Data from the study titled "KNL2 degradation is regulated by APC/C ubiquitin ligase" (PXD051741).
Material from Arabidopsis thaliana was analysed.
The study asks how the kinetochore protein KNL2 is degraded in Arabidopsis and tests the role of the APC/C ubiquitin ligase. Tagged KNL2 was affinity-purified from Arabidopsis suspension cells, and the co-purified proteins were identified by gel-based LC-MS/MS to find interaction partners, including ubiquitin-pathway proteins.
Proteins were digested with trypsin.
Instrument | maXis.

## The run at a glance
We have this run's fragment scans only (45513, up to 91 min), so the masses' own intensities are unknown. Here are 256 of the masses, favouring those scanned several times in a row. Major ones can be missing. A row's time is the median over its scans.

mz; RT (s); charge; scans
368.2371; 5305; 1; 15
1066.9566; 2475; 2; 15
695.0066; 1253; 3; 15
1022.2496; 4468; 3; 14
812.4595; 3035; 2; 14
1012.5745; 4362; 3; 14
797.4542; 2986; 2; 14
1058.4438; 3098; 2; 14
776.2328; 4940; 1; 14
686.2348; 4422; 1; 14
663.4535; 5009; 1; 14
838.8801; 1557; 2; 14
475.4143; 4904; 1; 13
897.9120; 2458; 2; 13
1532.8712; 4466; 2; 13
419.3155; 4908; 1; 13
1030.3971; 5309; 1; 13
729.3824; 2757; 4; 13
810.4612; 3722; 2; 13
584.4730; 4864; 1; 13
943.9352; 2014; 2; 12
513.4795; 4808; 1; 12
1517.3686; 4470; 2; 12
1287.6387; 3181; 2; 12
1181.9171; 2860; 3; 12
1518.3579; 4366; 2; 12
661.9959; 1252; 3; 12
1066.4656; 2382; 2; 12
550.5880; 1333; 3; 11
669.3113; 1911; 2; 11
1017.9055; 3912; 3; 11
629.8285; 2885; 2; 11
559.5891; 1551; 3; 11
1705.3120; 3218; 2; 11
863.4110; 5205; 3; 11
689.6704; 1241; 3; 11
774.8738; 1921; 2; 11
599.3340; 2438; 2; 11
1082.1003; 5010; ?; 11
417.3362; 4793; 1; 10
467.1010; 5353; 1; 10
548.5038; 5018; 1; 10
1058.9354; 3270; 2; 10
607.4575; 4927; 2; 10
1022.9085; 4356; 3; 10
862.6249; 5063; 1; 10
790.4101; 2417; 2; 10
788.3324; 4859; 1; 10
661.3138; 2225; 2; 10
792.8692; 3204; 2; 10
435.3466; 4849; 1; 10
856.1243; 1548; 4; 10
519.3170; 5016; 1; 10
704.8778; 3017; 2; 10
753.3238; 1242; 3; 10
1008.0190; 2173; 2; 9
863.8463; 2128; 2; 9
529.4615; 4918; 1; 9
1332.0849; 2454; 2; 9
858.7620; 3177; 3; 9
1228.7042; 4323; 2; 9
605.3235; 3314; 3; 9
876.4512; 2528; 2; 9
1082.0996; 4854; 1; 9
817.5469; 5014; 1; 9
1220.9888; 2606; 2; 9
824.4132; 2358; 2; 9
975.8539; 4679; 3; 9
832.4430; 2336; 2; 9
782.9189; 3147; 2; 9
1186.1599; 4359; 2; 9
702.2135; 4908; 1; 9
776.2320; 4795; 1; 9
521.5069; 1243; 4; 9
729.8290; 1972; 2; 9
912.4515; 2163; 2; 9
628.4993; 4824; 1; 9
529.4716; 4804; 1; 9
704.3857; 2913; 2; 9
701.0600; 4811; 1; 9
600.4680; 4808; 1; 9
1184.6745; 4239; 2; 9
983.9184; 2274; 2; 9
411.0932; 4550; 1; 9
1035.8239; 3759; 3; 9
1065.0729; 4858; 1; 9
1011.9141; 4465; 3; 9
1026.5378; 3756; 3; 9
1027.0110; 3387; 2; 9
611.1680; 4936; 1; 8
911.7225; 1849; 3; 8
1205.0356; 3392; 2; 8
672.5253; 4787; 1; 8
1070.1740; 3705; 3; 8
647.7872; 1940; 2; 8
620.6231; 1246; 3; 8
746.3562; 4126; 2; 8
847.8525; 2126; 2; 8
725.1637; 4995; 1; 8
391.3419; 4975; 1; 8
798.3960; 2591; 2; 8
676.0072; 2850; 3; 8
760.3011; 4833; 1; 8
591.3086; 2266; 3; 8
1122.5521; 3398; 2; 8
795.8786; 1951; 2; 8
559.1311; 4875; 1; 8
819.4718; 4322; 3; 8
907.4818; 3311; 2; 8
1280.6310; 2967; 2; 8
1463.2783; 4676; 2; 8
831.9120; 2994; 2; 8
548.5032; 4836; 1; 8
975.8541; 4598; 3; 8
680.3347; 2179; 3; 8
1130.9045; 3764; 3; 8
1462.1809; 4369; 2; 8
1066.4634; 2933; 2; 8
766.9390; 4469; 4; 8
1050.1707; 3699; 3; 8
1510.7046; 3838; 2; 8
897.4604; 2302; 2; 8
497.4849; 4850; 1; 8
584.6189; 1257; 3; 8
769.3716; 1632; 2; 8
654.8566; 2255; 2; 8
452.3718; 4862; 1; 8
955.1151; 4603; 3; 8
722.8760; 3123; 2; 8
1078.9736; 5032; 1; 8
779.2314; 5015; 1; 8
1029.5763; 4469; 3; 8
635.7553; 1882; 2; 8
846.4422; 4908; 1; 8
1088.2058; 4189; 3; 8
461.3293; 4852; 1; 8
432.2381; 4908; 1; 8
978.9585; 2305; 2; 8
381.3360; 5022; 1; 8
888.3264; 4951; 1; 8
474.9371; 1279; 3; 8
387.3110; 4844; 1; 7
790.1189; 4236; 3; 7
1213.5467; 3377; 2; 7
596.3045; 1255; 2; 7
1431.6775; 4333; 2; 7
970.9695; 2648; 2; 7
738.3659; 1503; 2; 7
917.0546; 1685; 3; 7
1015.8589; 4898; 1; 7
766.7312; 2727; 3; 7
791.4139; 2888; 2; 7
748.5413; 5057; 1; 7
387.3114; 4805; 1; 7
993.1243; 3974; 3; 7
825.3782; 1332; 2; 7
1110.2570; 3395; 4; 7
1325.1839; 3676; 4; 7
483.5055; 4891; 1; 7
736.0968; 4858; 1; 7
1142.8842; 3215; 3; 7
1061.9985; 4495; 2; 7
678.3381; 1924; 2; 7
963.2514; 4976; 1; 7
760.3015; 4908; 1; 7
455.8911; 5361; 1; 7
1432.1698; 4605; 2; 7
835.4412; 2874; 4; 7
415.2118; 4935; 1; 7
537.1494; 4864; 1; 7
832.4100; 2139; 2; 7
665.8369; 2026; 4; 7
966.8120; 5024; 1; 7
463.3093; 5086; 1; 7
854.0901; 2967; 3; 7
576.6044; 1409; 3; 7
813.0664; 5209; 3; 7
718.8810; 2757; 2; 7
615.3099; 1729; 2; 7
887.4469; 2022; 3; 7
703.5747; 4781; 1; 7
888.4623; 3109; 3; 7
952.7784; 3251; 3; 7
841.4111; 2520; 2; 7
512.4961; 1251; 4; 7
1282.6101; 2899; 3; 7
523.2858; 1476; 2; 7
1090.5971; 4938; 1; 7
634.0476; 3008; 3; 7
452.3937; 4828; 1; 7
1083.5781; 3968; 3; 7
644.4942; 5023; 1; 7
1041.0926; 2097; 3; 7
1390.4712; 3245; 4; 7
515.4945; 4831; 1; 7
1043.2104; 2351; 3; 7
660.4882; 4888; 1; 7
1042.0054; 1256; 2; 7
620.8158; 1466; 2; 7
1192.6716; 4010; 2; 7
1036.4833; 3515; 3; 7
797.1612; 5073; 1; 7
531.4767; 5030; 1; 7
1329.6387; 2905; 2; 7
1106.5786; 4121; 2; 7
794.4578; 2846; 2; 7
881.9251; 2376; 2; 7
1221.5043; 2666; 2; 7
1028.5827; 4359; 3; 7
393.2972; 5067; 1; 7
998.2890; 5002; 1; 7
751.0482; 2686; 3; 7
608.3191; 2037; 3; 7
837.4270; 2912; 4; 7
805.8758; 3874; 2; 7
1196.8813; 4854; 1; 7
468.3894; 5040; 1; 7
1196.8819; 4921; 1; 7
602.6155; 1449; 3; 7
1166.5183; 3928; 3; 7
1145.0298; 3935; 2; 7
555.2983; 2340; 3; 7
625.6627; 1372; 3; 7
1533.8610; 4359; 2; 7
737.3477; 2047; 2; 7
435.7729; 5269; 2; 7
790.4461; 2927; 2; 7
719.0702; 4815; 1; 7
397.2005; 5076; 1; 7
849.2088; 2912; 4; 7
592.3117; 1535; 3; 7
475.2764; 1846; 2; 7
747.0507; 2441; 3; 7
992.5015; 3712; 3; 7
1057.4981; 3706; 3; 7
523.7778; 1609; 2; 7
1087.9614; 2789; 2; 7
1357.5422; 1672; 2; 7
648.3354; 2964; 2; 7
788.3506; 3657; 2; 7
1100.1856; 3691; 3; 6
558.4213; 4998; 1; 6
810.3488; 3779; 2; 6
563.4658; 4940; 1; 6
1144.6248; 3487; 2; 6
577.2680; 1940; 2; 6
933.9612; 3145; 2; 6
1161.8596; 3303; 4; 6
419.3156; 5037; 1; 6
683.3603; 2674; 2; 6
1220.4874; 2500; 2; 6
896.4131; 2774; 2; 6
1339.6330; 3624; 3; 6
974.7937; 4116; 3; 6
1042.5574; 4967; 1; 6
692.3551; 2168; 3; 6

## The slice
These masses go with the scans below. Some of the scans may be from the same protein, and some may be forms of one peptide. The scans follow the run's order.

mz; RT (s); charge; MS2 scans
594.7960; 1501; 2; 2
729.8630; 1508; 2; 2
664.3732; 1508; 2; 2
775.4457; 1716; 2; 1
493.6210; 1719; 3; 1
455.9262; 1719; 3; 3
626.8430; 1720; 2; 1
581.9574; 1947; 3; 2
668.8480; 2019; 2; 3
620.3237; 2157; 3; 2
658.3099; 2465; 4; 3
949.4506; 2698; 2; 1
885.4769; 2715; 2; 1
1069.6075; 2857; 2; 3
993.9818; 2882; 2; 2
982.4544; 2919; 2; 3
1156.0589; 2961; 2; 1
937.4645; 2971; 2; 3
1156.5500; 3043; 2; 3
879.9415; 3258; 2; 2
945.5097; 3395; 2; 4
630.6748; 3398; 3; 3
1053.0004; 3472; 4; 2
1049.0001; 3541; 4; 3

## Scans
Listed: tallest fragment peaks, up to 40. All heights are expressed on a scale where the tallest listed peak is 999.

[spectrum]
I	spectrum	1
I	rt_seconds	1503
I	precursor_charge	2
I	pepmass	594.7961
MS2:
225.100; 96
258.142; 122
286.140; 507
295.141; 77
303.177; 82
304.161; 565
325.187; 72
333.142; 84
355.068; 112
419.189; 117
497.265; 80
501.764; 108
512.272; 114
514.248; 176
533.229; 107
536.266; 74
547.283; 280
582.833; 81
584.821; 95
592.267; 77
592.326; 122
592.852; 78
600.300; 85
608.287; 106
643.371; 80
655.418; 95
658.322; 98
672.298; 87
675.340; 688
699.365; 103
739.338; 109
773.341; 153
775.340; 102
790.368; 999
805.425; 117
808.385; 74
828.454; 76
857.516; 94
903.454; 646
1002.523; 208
Candidates, best first:
* GEVLDQKDER: firm
Matched peaks:
y6: 790.368
y5: 675.340
y7: 903.454
y2: 304.161
b3: 286.140
y4: 547.283
y8: 1002.523
b5: 514.248
y6-NH3: 773.341
a3: 258.142
y3: 419.189
y8²⁺: 501.764
y5-NH3: 658.322

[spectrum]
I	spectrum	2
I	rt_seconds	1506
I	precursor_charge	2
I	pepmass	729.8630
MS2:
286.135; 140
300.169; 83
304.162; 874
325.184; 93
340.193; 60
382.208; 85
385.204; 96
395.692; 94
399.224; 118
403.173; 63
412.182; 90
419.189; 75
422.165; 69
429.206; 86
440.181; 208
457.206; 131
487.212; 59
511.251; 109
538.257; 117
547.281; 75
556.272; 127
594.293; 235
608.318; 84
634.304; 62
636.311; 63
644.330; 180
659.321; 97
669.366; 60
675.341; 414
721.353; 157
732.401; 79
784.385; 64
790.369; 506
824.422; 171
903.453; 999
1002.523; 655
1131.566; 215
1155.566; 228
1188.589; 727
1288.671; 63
Against scan 1, this peptide measures about 270.13 Da heavier. Recurring here: that scan's y2, y3, y4, y5, y6, y7 and y8. Moved by the same mass: scan 1's b3 to 556.272 (b6 here), b5 to 784.385 (b8 here).
Candidates, best first:
* GNVGEVLDQKDER: firm
Matched peaks:
y7: 903.453
y2: 304.162
y10: 1188.589
y8: 1002.523
y6: 790.369
y5: 675.341
b11: 1155.566
y9: 1131.566
b5-NH3: 440.181
y11²⁺: 644.330
p-NH3²⁺: 721.353
b5: 457.206
b6: 556.272
int GEVL: 399.224
b6-H2O: 538.257
y6²⁺: 395.692
y4: 547.281
y3: 419.189
b8: 784.385
int DQKD: 487.212

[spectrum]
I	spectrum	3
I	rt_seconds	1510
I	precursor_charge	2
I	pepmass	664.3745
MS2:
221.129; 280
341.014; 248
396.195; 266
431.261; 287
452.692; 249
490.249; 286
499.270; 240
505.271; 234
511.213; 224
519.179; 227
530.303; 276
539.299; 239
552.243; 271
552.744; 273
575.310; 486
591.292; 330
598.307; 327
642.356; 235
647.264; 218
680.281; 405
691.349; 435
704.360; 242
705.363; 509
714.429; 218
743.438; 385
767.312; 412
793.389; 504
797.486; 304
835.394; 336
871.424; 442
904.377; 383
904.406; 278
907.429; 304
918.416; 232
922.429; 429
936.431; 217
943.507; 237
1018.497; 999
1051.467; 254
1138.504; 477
Candidates, best first: no confident match

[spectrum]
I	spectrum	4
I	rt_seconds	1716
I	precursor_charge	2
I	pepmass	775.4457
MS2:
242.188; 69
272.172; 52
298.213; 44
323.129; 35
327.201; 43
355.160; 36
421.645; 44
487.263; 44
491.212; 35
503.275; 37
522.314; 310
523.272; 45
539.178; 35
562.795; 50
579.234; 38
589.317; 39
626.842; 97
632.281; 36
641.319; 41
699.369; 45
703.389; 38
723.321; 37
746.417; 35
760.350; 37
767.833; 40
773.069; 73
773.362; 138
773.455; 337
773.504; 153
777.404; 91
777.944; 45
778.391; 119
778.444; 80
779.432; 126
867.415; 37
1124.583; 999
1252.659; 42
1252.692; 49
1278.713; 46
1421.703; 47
Candidates, best first:
* AIIKPQYVDHIPR: good
Matched peaks:
y9: 1124.583
y4: 522.314
y10²⁺: 626.842
int IK: 242.188
y2: 272.172
y9²⁺: 562.795
b11: 1278.713
b3: 298.213

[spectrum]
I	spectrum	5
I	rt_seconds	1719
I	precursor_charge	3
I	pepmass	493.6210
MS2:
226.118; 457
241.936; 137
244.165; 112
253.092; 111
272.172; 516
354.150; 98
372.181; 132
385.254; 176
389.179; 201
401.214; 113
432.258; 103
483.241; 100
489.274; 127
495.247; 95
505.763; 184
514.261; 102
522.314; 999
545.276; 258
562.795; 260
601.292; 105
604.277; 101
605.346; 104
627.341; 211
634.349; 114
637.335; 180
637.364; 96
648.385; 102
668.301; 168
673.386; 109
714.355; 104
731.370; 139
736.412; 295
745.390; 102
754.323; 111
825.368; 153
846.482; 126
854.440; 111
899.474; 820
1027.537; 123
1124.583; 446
Against scan 4, the neutral mass is about 71.04 Da lighter. Recurring here: scan 4's y2, y4, y9 and y9²⁺.
Candidates, best first:
* IIKPQYVDHIPR: firm
Matched peaks:
y4: 522.314
y7: 899.474
y2: 272.172
int PQ: 226.118
y9: 1124.583
y6: 736.412
y9²⁺: 562.795
int PQY: 389.179
y8-NH3²⁺: 505.763
y5: 637.335
y3: 385.254
y8: 1027.537
int DH: 253.092
y8²⁺: 514.261

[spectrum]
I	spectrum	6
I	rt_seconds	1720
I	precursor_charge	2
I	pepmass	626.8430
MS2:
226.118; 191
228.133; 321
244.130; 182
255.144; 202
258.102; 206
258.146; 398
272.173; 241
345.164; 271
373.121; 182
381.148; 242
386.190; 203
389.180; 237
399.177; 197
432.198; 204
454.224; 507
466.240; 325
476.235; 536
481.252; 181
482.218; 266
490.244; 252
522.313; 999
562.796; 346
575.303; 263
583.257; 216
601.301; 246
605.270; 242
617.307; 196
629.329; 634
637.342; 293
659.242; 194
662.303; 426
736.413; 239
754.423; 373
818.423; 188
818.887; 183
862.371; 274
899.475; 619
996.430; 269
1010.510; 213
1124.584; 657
Compared with scan 5, this peptide measures about 226.17 Da lighter. Shared peaks include that scan's y2, y4, y5, y6, y7, y9 and y9²⁺.
Candidates, best first:
* KPQYVDHIPR: firm
Matched peaks:
y4: 522.313
y9: 1124.584
y7: 899.475
y9²⁺: 562.796
y5: 637.342
y2: 272.173
y6: 736.413
int PQY: 389.180
y8-NH3: 1010.510
y2-NH3: 255.144

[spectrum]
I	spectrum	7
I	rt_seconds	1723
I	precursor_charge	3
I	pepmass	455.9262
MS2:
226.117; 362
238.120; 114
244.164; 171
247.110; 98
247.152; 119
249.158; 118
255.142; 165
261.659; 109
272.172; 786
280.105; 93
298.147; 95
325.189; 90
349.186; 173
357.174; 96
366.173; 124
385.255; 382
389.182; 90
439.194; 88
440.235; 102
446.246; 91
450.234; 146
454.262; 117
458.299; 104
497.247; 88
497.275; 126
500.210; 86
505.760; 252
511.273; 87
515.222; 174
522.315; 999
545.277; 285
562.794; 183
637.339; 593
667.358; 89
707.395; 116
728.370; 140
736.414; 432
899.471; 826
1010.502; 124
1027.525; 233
Compared with scan 5, the neutral mass is about 113.08 Da lighter. The peaks in common include that scan's y2, y3, y4, y5, y6, y7, y8 and y9²⁺.
Candidates, best first:
* IKPQYVDHIPR: firm
Matched peaks:
y4: 522.315
y7: 899.471
y2: 272.172
y5: 637.339
y6: 736.414
y3: 385.255
int PQ: 226.117
y8-NH3²⁺: 505.760
y8: 1027.525
y9²⁺: 562.794
int YVDH: 515.222
y2-NH3: 255.142
y7²⁺: 450.234
y8-NH3: 1010.502
y4²⁺: 261.659
int PQY: 389.182

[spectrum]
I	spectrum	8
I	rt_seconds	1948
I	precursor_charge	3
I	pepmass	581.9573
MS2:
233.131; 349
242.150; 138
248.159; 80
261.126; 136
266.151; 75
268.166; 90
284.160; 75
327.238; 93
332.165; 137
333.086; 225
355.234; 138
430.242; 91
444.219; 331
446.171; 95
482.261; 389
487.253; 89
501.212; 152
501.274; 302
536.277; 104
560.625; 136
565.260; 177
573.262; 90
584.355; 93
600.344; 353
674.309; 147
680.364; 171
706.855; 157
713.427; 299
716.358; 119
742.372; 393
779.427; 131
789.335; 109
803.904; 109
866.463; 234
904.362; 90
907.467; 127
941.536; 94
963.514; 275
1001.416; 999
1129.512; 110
Candidates, best first:
* M(ox)LAGLLKPDDTEGPDR: firm
Matched peaks:
y9: 1001.416
y14²⁺: 742.372
a2: 233.131
y4: 444.219
y10²⁺: 565.260
y13²⁺: 706.855
y9²⁺: 501.212
y6: 674.309
int LAG: 242.150
int LAGL: 355.234
b3: 332.165
b2: 261.126
p-CH4SO³⁺: 560.625
y10: 1129.512
y7: 789.335
y8: 904.362
b3-CH4SO: 268.166
y5: 573.262

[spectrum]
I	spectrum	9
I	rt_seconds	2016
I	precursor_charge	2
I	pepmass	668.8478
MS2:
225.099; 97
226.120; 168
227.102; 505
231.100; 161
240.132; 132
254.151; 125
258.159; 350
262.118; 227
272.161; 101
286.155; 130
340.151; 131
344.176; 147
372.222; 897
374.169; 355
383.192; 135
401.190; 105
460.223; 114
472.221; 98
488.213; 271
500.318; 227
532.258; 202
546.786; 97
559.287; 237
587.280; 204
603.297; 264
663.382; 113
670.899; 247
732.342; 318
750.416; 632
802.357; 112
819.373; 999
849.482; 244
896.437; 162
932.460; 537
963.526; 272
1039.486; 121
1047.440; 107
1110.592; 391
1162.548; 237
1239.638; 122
Candidates, best first:
* PEFNVSYKPQK: firm
Matched peaks:
b7-H2O: 819.373
y3: 372.222
y6: 750.416
b2: 227.102
y9: 1110.592
b3: 374.169
y8: 963.526
b4: 488.213
y7: 849.482
a5: 559.287
y4: 500.318
int FN: 262.118
b5: 587.280
int PQ: 226.120
y10: 1239.638
y5: 663.382

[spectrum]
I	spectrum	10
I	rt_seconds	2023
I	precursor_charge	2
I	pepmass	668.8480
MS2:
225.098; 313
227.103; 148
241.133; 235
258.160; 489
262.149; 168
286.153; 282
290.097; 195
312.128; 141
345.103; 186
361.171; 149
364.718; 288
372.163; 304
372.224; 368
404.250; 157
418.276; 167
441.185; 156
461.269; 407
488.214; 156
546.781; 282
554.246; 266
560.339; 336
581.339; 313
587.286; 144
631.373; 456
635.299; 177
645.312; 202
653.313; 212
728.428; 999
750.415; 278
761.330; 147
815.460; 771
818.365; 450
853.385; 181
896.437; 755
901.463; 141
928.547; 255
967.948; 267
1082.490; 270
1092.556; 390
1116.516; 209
The same precursor as scan 9 and at about the same time. The peaks in common include scan 9's b2, b4, b5, y3 and y6.
Candidates, best first:
* PEFNVSYKPQK: tentative
Matched peaks:
y3: 372.224
y6: 750.415
b4: 488.214
b2: 227.103
b5: 587.286

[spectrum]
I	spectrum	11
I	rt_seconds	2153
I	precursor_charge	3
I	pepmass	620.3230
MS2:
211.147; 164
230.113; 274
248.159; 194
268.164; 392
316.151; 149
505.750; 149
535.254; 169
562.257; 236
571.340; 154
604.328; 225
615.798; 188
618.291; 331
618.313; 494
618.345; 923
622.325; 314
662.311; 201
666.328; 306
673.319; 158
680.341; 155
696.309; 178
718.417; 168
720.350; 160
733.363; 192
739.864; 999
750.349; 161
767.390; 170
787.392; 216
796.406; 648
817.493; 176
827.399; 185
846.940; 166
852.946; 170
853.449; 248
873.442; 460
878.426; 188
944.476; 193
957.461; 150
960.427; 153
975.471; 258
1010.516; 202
Candidates, best first:
* GPIIFTGYYKDEVQTK: firm
Matched peaks:
y12²⁺: 739.864
y13²⁺: 796.406
b3: 268.164
y11²⁺: 666.328
y14²⁺ isotope: 853.449
y5: 604.328
y13-H2O²⁺: 787.392
y8: 1010.516
y2: 248.159
b13-H2O²⁺: 733.363
y10²⁺: 615.798
y14²⁺: 852.946

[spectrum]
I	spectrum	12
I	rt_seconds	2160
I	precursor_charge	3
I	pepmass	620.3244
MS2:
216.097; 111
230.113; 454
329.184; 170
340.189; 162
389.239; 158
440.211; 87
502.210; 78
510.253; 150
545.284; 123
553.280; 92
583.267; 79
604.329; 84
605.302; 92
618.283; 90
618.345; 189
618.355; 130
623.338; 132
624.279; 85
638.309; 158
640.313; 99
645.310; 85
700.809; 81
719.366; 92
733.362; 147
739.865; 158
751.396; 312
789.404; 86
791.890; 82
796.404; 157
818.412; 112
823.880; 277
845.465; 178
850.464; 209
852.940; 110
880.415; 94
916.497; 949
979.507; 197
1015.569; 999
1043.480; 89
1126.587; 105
The same precursor as scan 11 and at about the same time. Recurring here: scan 11's y5, y12²⁺, y13²⁺ and y14²⁺.
Candidates, best first:
* GPIIFTGYYKDEVQTK: good
Matched peaks:
y12²⁺: 739.865
y13²⁺: 796.404
b13-H2O²⁺: 733.362
y14²⁺: 852.940
y6: 719.366
y5: 604.329

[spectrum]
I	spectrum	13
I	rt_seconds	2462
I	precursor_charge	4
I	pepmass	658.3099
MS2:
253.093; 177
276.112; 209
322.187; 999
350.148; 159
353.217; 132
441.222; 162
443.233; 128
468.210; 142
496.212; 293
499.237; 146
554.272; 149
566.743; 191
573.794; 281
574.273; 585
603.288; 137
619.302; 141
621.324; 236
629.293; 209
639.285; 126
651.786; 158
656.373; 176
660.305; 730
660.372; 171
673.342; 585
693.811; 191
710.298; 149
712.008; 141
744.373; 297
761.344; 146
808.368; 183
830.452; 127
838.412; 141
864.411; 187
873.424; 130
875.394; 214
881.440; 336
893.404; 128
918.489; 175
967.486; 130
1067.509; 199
Candidates, best first:
* FPDHPDIATLHDNFEHAVHDFR: good
Matched peaks:
y2: 322.187
y4: 574.273
y5: 673.342
y7: 881.440
y6: 744.373
b15²⁺: 875.394
y18²⁺: 1067.509
y11²⁺: 693.811
y7-NH3: 864.411
int DH: 253.093
y7²⁺: 441.222
int PDH: 350.148
b10²⁺: 554.272
y18³⁺: 712.008
b8: 893.404

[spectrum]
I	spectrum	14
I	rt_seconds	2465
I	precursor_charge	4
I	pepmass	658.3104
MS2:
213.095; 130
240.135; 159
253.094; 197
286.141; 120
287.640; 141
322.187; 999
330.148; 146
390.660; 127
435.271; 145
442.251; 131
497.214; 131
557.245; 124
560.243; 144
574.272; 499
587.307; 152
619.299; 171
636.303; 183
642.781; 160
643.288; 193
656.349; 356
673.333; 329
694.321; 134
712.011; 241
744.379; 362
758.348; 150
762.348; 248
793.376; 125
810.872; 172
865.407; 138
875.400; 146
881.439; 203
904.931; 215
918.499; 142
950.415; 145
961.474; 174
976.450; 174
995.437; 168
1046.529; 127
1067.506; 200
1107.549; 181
The same precursor as scan 13 and at about the same time. The peaks in common include scan 13's b15²⁺, y2, y4, y5, y6, y7, y18²⁺ and y18³⁺.
Candidates, best first:
* FPDHPDIATLHDNFEHAVHDFR: firm
Matched peaks:
y2: 322.187
y4: 574.272
y6: 744.379
y5: 673.333
y12²⁺: 762.348
y18³⁺: 712.011
y15²⁺: 904.931
y7: 881.439
y18²⁺: 1067.506
int DH: 253.094
y10²⁺: 636.303
b10: 1107.549
b9-H2O: 976.450
y16²⁺: 961.474
b14²⁺: 810.872
b15²⁺: 875.400
y4²⁺: 287.640
b4: 497.214
y4-NH3: 557.245

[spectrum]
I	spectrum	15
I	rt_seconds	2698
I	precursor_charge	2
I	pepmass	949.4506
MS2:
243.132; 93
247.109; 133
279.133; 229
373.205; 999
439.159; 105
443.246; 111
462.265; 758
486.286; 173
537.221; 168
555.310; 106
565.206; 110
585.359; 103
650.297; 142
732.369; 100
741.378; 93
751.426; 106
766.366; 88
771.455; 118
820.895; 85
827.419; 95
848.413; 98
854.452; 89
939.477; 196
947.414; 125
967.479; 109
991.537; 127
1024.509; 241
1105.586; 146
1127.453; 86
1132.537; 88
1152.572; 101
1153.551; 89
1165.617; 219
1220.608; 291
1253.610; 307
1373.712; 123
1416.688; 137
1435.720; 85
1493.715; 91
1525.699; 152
Candidates, best first:
* AGEFC(cam)LDNGYSVVLPEK: firm
Matched peaks:
y3: 373.205
y11: 1220.608
y4: 486.286
b14: 1525.699
y10: 1105.586
y9: 991.537
y7: 771.455
b5: 565.206
y5: 585.359
y13: 1493.715
b10: 1127.453
y14²⁺: 820.895

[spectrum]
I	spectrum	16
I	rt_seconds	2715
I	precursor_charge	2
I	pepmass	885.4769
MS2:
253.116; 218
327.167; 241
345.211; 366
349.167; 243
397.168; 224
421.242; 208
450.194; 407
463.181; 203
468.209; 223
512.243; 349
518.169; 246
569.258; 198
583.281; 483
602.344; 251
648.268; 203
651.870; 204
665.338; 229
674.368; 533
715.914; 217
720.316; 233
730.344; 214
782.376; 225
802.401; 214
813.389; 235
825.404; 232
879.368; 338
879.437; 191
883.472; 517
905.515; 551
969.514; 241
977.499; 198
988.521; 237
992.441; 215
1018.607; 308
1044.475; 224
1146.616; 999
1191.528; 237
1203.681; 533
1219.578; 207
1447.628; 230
Candidates, best first:
* GVVLTHANLIANVAGSSF: fair
Matched peaks:
b9: 905.515
b12: 1203.681
y5-H2O: 450.194
b10: 1018.607
b12²⁺: 602.344
y4: 397.168
y5: 468.209
y2: 253.116
b15²⁺: 715.914
b13²⁺: 651.870

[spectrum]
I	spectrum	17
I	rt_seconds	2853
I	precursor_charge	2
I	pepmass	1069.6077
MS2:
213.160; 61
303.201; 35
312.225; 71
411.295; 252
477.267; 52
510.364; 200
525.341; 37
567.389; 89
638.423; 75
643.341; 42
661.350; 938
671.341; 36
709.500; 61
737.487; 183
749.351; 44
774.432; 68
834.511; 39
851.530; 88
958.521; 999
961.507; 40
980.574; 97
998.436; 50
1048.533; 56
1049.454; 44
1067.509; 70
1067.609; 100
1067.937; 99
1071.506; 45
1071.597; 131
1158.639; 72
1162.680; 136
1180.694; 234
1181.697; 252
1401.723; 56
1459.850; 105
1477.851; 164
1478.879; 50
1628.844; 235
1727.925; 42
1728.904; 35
Candidates, best first:
* LVVVVGGLNESLPSLPSSSGVK: firm
Matched peaks:
y10: 958.521
y7: 661.350
b12 isotope: 1181.697
b4: 411.295
y17: 1628.844
b12: 1180.694
b5: 510.364
b8: 737.487
b15: 1477.851
b12-H2O: 1162.680
y11: 1071.597
b15-H2O: 1459.850
b11: 1067.609
b10: 980.574
b6: 567.389
b9: 851.530
y12: 1158.639
b3: 312.225
y8: 774.432
b2: 213.160
a8: 709.500
y14: 1401.723
y5: 477.267
y18: 1727.925
y7-H2O: 643.341
b9-NH3: 834.511
y3: 303.201

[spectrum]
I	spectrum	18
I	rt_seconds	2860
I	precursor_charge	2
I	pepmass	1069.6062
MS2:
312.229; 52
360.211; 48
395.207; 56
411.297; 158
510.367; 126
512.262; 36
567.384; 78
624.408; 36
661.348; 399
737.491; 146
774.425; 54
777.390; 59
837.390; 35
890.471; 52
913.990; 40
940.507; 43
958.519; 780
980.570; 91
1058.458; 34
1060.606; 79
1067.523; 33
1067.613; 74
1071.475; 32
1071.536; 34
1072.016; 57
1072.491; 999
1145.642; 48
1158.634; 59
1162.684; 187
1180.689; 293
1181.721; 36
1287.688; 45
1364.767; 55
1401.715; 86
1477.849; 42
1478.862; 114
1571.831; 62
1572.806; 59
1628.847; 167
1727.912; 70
The same precursor as scan 17 and at about the same time. Shared peaks include that scan's b15, y7, y8, y10, y12, y14, y17 and y18.
Candidates, best first:
* LVVVVGGLNESLPSLPSSSGVK: firm
Matched peaks:
y10: 958.519
y7: 661.348
b12: 1180.689
b12-H2O: 1162.684
y17: 1628.847
b4: 411.297
b8: 737.491
b5: 510.367
b10: 980.570
y14: 1401.715
p-H2O²⁺: 1060.606
b6: 567.384
b11: 1067.613
y18: 1727.912
y16: 1571.831
y12: 1158.634
b14: 1364.767
y8: 774.425
b3: 312.229
y13: 1287.688
y10-H2O: 940.507
b15: 1477.849
y19²⁺: 913.990
b7: 624.408

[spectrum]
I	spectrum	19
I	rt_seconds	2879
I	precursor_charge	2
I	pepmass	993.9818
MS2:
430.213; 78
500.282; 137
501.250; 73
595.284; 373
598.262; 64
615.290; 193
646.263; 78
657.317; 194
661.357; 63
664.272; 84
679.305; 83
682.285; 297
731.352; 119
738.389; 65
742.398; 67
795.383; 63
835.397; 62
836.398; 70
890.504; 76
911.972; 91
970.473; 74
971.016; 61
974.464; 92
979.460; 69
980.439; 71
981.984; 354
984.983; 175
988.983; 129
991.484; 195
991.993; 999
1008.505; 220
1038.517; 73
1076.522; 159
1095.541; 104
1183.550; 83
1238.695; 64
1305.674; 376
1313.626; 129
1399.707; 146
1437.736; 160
Candidates, best first:
* FMTSGASPLSPEVM(ox)EFLK: tentative
Matched peaks:
y11: 1305.674
b7: 682.285
y8: 1008.505
y8-NH3: 991.484
p-H2O²⁺: 984.983
y9: 1095.541
b7-H2O: 664.272
b10: 979.460

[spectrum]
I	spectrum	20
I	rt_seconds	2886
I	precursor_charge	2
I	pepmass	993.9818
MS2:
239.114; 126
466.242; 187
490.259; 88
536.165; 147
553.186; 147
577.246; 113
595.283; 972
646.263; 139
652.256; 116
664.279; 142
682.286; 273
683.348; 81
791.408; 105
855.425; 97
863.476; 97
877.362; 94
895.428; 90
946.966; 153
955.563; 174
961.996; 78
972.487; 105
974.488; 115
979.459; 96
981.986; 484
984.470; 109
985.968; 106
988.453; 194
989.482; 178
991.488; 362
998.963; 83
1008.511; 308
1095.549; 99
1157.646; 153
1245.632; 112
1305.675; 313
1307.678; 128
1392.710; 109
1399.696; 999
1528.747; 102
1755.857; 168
Candidates, best first:
* FMTSGASPLSPEVM(ox)EFLK: good
Matched peaks:
y8-NH3: 991.488
y11: 1305.675
y8: 1008.511
b7: 682.286
b7-H2O: 664.279
b6-H2O: 577.246
y12: 1392.710
y9: 1095.549
b10: 979.459
y5: 683.348

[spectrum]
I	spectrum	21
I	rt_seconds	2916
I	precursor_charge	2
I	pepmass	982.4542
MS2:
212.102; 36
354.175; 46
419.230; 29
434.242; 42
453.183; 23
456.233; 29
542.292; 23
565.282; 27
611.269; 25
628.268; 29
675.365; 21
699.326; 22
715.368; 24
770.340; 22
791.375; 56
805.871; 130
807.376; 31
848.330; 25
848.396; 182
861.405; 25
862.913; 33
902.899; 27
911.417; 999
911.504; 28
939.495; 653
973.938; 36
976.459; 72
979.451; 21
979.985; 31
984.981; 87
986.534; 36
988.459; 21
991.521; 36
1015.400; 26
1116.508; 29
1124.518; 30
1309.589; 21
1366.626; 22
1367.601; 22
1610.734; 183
Candidates, best first:
* AAPNPFGDAFQGPEMWTK: firm
Matched peaks:
y16²⁺: 911.417
y14: 1610.734
y7: 848.396
y14²⁺: 805.871
y8: 976.459
y6: 791.375
b4: 354.175
y3: 434.242
int PN: 212.102
p-NH3²⁺: 973.938
b11: 1116.508
y16-NH3²⁺: 902.899
y4: 565.282
y12: 1366.626
b8: 770.340
y11: 1309.589
b10: 988.459

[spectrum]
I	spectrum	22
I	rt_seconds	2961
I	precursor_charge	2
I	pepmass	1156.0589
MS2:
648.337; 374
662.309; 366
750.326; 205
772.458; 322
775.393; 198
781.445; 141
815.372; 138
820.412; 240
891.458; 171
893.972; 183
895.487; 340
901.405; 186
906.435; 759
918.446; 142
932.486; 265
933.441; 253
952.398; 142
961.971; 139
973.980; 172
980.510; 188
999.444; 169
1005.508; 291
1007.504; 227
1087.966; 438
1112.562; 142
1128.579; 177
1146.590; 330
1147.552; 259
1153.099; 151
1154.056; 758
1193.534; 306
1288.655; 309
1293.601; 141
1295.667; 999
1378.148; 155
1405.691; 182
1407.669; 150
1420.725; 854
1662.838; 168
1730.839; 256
Candidates, best first:
* VSEGEFTDSQIIVMLGENGTGK: good
Matched peaks:
y9: 906.435
y7: 662.309
b11: 1193.534
y10: 1005.508
p-NH3²⁺: 1147.552
b7: 750.326
y8: 775.393
b13: 1405.691
y16: 1662.838
b9: 952.398

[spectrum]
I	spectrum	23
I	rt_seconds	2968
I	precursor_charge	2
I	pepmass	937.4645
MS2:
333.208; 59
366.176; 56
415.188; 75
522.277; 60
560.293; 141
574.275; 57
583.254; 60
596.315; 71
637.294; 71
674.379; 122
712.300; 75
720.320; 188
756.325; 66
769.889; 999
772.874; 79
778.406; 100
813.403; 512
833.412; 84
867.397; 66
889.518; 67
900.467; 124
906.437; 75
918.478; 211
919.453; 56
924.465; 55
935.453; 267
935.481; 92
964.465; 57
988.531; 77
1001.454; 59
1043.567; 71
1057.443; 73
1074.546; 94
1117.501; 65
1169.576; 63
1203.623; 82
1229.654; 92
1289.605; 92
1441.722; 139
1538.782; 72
Candidates, best first:
* FTSPPDWQEILTHFR: good
Matched peaks:
y12²⁺: 769.889
y13²⁺: 813.403
y4: 560.293
y11: 1441.722
y9: 1229.654
y12: 1538.782
y8: 1043.567
y8²⁺: 522.277

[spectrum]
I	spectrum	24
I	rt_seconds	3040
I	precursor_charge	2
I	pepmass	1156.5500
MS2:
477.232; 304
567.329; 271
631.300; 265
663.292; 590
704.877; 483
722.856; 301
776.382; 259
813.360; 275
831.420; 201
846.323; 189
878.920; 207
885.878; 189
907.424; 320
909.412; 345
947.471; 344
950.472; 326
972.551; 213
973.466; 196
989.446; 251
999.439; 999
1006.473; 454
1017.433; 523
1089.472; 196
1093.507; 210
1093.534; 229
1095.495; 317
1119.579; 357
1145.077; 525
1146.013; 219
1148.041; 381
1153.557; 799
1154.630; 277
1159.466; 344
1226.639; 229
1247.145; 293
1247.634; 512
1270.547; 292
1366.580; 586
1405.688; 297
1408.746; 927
Candidates, best first: no peptide assigned

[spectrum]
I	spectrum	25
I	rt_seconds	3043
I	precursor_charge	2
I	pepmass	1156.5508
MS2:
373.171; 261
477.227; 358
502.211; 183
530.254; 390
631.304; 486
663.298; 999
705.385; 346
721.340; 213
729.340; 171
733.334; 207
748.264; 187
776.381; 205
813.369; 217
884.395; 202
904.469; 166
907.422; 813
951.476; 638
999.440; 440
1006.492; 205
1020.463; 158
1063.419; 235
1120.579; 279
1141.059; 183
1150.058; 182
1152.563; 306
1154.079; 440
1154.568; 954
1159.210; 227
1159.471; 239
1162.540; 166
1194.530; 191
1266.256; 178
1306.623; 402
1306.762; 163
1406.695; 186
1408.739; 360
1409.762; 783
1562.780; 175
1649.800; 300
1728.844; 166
Relative to scan 22, this peptide measures about 0.98 Da heavier. Moved by the same mass: that scan's y7 to 663.298, y8 to 776.381, y9 to 907.422, y10 to 1006.492.
Candidates, best first:
* VSEGEFTDSQIIVMLGEN(deam)GTGK: tentative
Matched peaks:
y7: 663.298
y9: 907.422
b12: 1306.623
y5: 477.227
b15: 1649.800
b4: 373.171
b10-NH3: 1063.419
y10: 1006.492
y8: 776.381
b5: 502.211
y15: 1562.780

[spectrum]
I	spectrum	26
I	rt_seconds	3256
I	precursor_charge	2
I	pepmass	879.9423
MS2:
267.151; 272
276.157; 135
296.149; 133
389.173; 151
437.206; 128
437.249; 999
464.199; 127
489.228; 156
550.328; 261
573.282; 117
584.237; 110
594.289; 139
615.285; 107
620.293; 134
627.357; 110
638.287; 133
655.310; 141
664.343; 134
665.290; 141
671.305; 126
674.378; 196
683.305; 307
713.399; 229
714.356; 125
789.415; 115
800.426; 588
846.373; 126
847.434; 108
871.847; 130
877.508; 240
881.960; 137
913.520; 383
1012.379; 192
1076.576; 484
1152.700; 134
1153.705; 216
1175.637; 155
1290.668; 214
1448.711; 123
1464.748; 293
Candidates, best first:
* FFSSDVYISYLPLAH: firm
Matched peaks:
y4: 437.249
y7: 800.426
y9: 1076.576
y8: 913.520
b6: 683.305
y13: 1464.748
a2: 267.151
y5: 550.328
y6: 713.399
y11: 1290.668
y10: 1175.637
b6-H2O: 665.290
a6: 655.310
b7: 846.373
b5: 584.237

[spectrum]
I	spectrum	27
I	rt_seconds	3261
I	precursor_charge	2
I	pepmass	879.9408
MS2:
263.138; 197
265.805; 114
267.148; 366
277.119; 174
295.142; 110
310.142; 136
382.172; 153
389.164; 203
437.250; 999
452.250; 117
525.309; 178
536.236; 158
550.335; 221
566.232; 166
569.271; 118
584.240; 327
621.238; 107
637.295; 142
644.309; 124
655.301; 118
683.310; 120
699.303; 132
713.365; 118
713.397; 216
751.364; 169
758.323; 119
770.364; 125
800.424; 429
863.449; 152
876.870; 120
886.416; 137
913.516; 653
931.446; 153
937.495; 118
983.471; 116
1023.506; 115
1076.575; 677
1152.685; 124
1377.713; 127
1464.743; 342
The same precursor as scan 26 and at about the same time. Shared peaks include scan 26's b6, y4, y5, y6, y7, y8, y9 and y13.
Candidates, best first:
* FFSSDVYISYLPLAH: firm
Matched peaks:
y4: 437.250
y9: 1076.575
y8: 913.516
y7: 800.424
a2: 267.148
y13: 1464.743
b5: 584.240
y5: 550.335
y6: 713.397
int SSDV: 389.164
int VY: 263.138
b5-H2O: 566.232
b3: 382.172
y12: 1377.713
b6: 683.310
b2: 295.142

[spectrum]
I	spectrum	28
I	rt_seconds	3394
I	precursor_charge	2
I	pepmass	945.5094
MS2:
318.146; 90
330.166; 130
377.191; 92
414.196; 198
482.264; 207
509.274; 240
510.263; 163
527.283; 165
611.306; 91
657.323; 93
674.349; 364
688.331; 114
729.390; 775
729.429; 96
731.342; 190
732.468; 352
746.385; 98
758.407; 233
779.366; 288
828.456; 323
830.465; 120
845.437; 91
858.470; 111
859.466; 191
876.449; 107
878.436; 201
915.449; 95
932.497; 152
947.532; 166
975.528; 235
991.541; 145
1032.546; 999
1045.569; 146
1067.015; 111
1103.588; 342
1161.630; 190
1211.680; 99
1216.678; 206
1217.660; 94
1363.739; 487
Candidates, best first:
* EGINIFLAGFVPTENLR: firm
Matched peaks:
y9: 1032.546
y6: 729.390
y12: 1363.739
b6: 674.349
y10: 1103.588
y7: 828.456
b5-H2O: 509.274
y8: 975.528
y11: 1216.678
b4: 414.196
b11: 1161.630
b5: 527.283
b5-NH3: 510.263
b8: 858.470
b6-NH3: 657.323

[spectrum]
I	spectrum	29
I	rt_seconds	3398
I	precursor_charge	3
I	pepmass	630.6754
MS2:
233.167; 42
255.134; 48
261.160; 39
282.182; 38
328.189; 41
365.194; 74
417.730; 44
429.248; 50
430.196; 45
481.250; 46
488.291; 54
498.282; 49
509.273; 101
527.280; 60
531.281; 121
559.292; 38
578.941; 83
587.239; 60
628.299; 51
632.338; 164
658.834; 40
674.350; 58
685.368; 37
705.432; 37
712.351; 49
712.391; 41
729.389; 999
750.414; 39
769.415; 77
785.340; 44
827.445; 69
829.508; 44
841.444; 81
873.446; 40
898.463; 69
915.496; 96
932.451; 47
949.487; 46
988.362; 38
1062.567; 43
Same neutral mass as scan 28, in a different charge state and at about the same time. The peaks in common include scan 28's b5, b6 and y6.
Candidates, best first:
* EGINIFLAGFVPTENLR: good
Matched peaks:
y6: 729.389
y5: 632.338
y4: 531.281
b5-H2O: 509.273
b9: 915.496
b8-NH3: 841.444
b7-H2O: 769.415
y6²⁺: 365.194
b9-NH3: 898.463
b5: 527.280
b6: 674.350
y6-NH3: 712.351
b10: 1062.567
int IF: 261.160

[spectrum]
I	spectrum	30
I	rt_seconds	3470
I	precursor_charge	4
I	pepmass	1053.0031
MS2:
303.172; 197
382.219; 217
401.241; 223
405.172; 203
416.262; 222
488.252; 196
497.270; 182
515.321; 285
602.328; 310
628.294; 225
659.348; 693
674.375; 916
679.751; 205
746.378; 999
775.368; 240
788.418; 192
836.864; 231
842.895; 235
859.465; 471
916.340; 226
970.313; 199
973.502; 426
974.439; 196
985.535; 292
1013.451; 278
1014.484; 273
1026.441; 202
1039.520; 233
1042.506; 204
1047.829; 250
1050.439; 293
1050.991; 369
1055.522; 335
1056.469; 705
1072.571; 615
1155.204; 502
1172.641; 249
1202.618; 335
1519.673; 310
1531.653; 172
Candidates, best first:
* DSYMHPQFM(ox)SDVMKPLQIEQLMDQEVVNLSGGELQR: tentative
* DSYMHPQFMSDVM(ox)KPLQIEQLMDQEVVNLSGGELQR: speculative
* DSYM(ox)HPQFMSDVMKPLQIEQLMDQEVVNLSGGELQR: speculative
* DSYMHPQFMSDVMKPLQIEQLM(ox)DQEVVNLSGGELQR: speculative
The doubt is over which residue is modified.
Matched peaks for the leading candidate:
y7: 746.378
y6: 659.348
y10: 1072.571
b29³⁺: 1155.204
y8: 859.465
y9: 973.502
b25²⁺: 1519.673
y5: 602.328
b25³⁺: 1013.451
y18-NH3²⁺: 1014.484
y3: 416.262
b17²⁺: 1026.441
y2: 303.172

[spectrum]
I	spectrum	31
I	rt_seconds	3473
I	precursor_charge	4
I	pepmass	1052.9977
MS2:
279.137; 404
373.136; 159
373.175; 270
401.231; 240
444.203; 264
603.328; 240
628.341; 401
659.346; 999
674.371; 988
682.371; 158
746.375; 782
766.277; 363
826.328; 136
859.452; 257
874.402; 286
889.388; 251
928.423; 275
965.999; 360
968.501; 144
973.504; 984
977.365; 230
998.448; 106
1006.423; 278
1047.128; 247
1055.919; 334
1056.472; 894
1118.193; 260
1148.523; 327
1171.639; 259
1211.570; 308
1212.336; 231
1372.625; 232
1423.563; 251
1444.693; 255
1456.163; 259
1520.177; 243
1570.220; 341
Candidates, best first:
* DSYMHPQFM(ox)SDVMKPLQIEQLMDQEVVNLSGGELQR: speculative
* DSYMHPQFMSDVM(ox)KPLQIEQLMDQEVVNLSGGELQR: speculative
* DSYMHPQFMSDVMKPLQIEQLM(ox)DQEVVNLSGGELQR: speculative
The doubt is over which residue is modified.
Matched peaks for the leading candidate:
y6: 659.346
y9: 973.504
y7: 746.375
b20²⁺: 1211.570
b8: 1006.423
y11: 1171.639
y8: 859.452
int DQE: 373.136

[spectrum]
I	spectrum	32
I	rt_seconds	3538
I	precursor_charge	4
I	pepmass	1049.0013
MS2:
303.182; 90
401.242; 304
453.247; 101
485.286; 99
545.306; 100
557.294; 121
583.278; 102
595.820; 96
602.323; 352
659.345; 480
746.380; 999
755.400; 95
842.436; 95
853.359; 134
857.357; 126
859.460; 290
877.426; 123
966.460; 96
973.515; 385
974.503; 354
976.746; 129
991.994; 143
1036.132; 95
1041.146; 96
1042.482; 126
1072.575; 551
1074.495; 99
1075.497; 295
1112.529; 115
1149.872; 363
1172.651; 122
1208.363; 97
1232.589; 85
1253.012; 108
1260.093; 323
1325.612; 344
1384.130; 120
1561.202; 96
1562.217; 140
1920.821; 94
Candidates, best first:
* DSYMHPQFMSDVMKPLQIEQLMDQEVVNLSGGELQR: good
Matched peaks:
y7: 746.380
y10: 1072.575
y6: 659.345
y9: 973.515
b29³⁺: 1149.872
y5: 602.323
b22²⁺: 1325.612
b21²⁺: 1260.093
y8: 859.460
y4: 545.306
b26³⁺: 1041.146
b26²⁺: 1561.202
y8-NH3: 842.436
y2: 303.182

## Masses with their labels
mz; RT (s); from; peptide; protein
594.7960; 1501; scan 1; GEVLDQKDER; ABCE2
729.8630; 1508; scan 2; GNVGEVLDQKDER; ABCE2
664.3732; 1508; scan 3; unknown; -
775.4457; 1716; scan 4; AIIKPQYVDHIPR; ABCE2
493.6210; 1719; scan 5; IIKPQYVDHIPR; ABCE2
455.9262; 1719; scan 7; IKPQYVDHIPR; ABCE2
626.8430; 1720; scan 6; KPQYVDHIPR; ABCE2
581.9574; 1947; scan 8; M(ox)LAGLLKPDDTEGPDR; ABCE2
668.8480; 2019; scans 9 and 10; PEFNVSYKPQK; ABCE2
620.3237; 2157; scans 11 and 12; GPIIFTGYYKDEVQTK; a variant or close relative of LACS6
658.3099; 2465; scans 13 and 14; FPDHPDIATLHDNFEHAVHDFR; LACS6
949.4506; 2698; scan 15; AGEFC(cam)LDNGYSVVLPEK; LACS6
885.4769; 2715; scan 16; GVVLTHANLIANVAGSSF (uncertain); LACS6, if the peptide is right
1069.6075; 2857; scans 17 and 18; LVVVVGGLNESLPSLPSSSGVK; a variant or close relative of LACS6
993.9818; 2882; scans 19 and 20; FMTSGASPLSPEVM(ox)EFLK; LACS6
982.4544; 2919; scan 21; AAPNPFGDAFQGPEMWTK; HOP1
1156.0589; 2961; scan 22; VSEGEFTDSQIIVMLGENGTGK; ABCE2
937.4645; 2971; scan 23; FTSPPDWQEILTHFR; ABCE2
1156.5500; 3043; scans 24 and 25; VSEGEFTDSQIIVMLGEN(deam)GTGK (uncertain); ABCE2, if the peptide is right
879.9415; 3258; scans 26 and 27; FFSSDVYISYLPLAH; LACS6
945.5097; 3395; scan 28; EGINIFLAGFVPTENLR; ABCE2
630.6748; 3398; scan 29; EGINIFLAGFVPTENLR; ABCE2
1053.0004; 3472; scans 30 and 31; DSYMHPQFM(ox)SDVMKPLQIEQLMDQEVVNLSGGELQR (site uncertain); ABCE2
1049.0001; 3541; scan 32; DSYMHPQFMSDVMKPLQIEQLMDQEVVNLSGGELQR; ABCE2

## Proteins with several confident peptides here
- Scans 1, 2, 4, 5, 6, 7, 8, 9, 22, 23, 28, 29, 30 and 32: 12 peptides of ABC transporter E family member 2 (ABCE2, Q8LPJ4). These scans cover residues 134-148, 166-178, 182-194, 307-323, 366-387, 393-408, 411-421 and 440-475 of its 605 residues. Scans 10, 25 and 31 may belong here too.
- Scans 11, 12, 13, 14, 15, 17, 18, 20, 26 and 27: 6 peptides of Long chain acyl-CoA synthetase 6, peroxisomal (LACS6, Q8LPS1) or of its close relatives. Scans 16 and 19 may belong here too.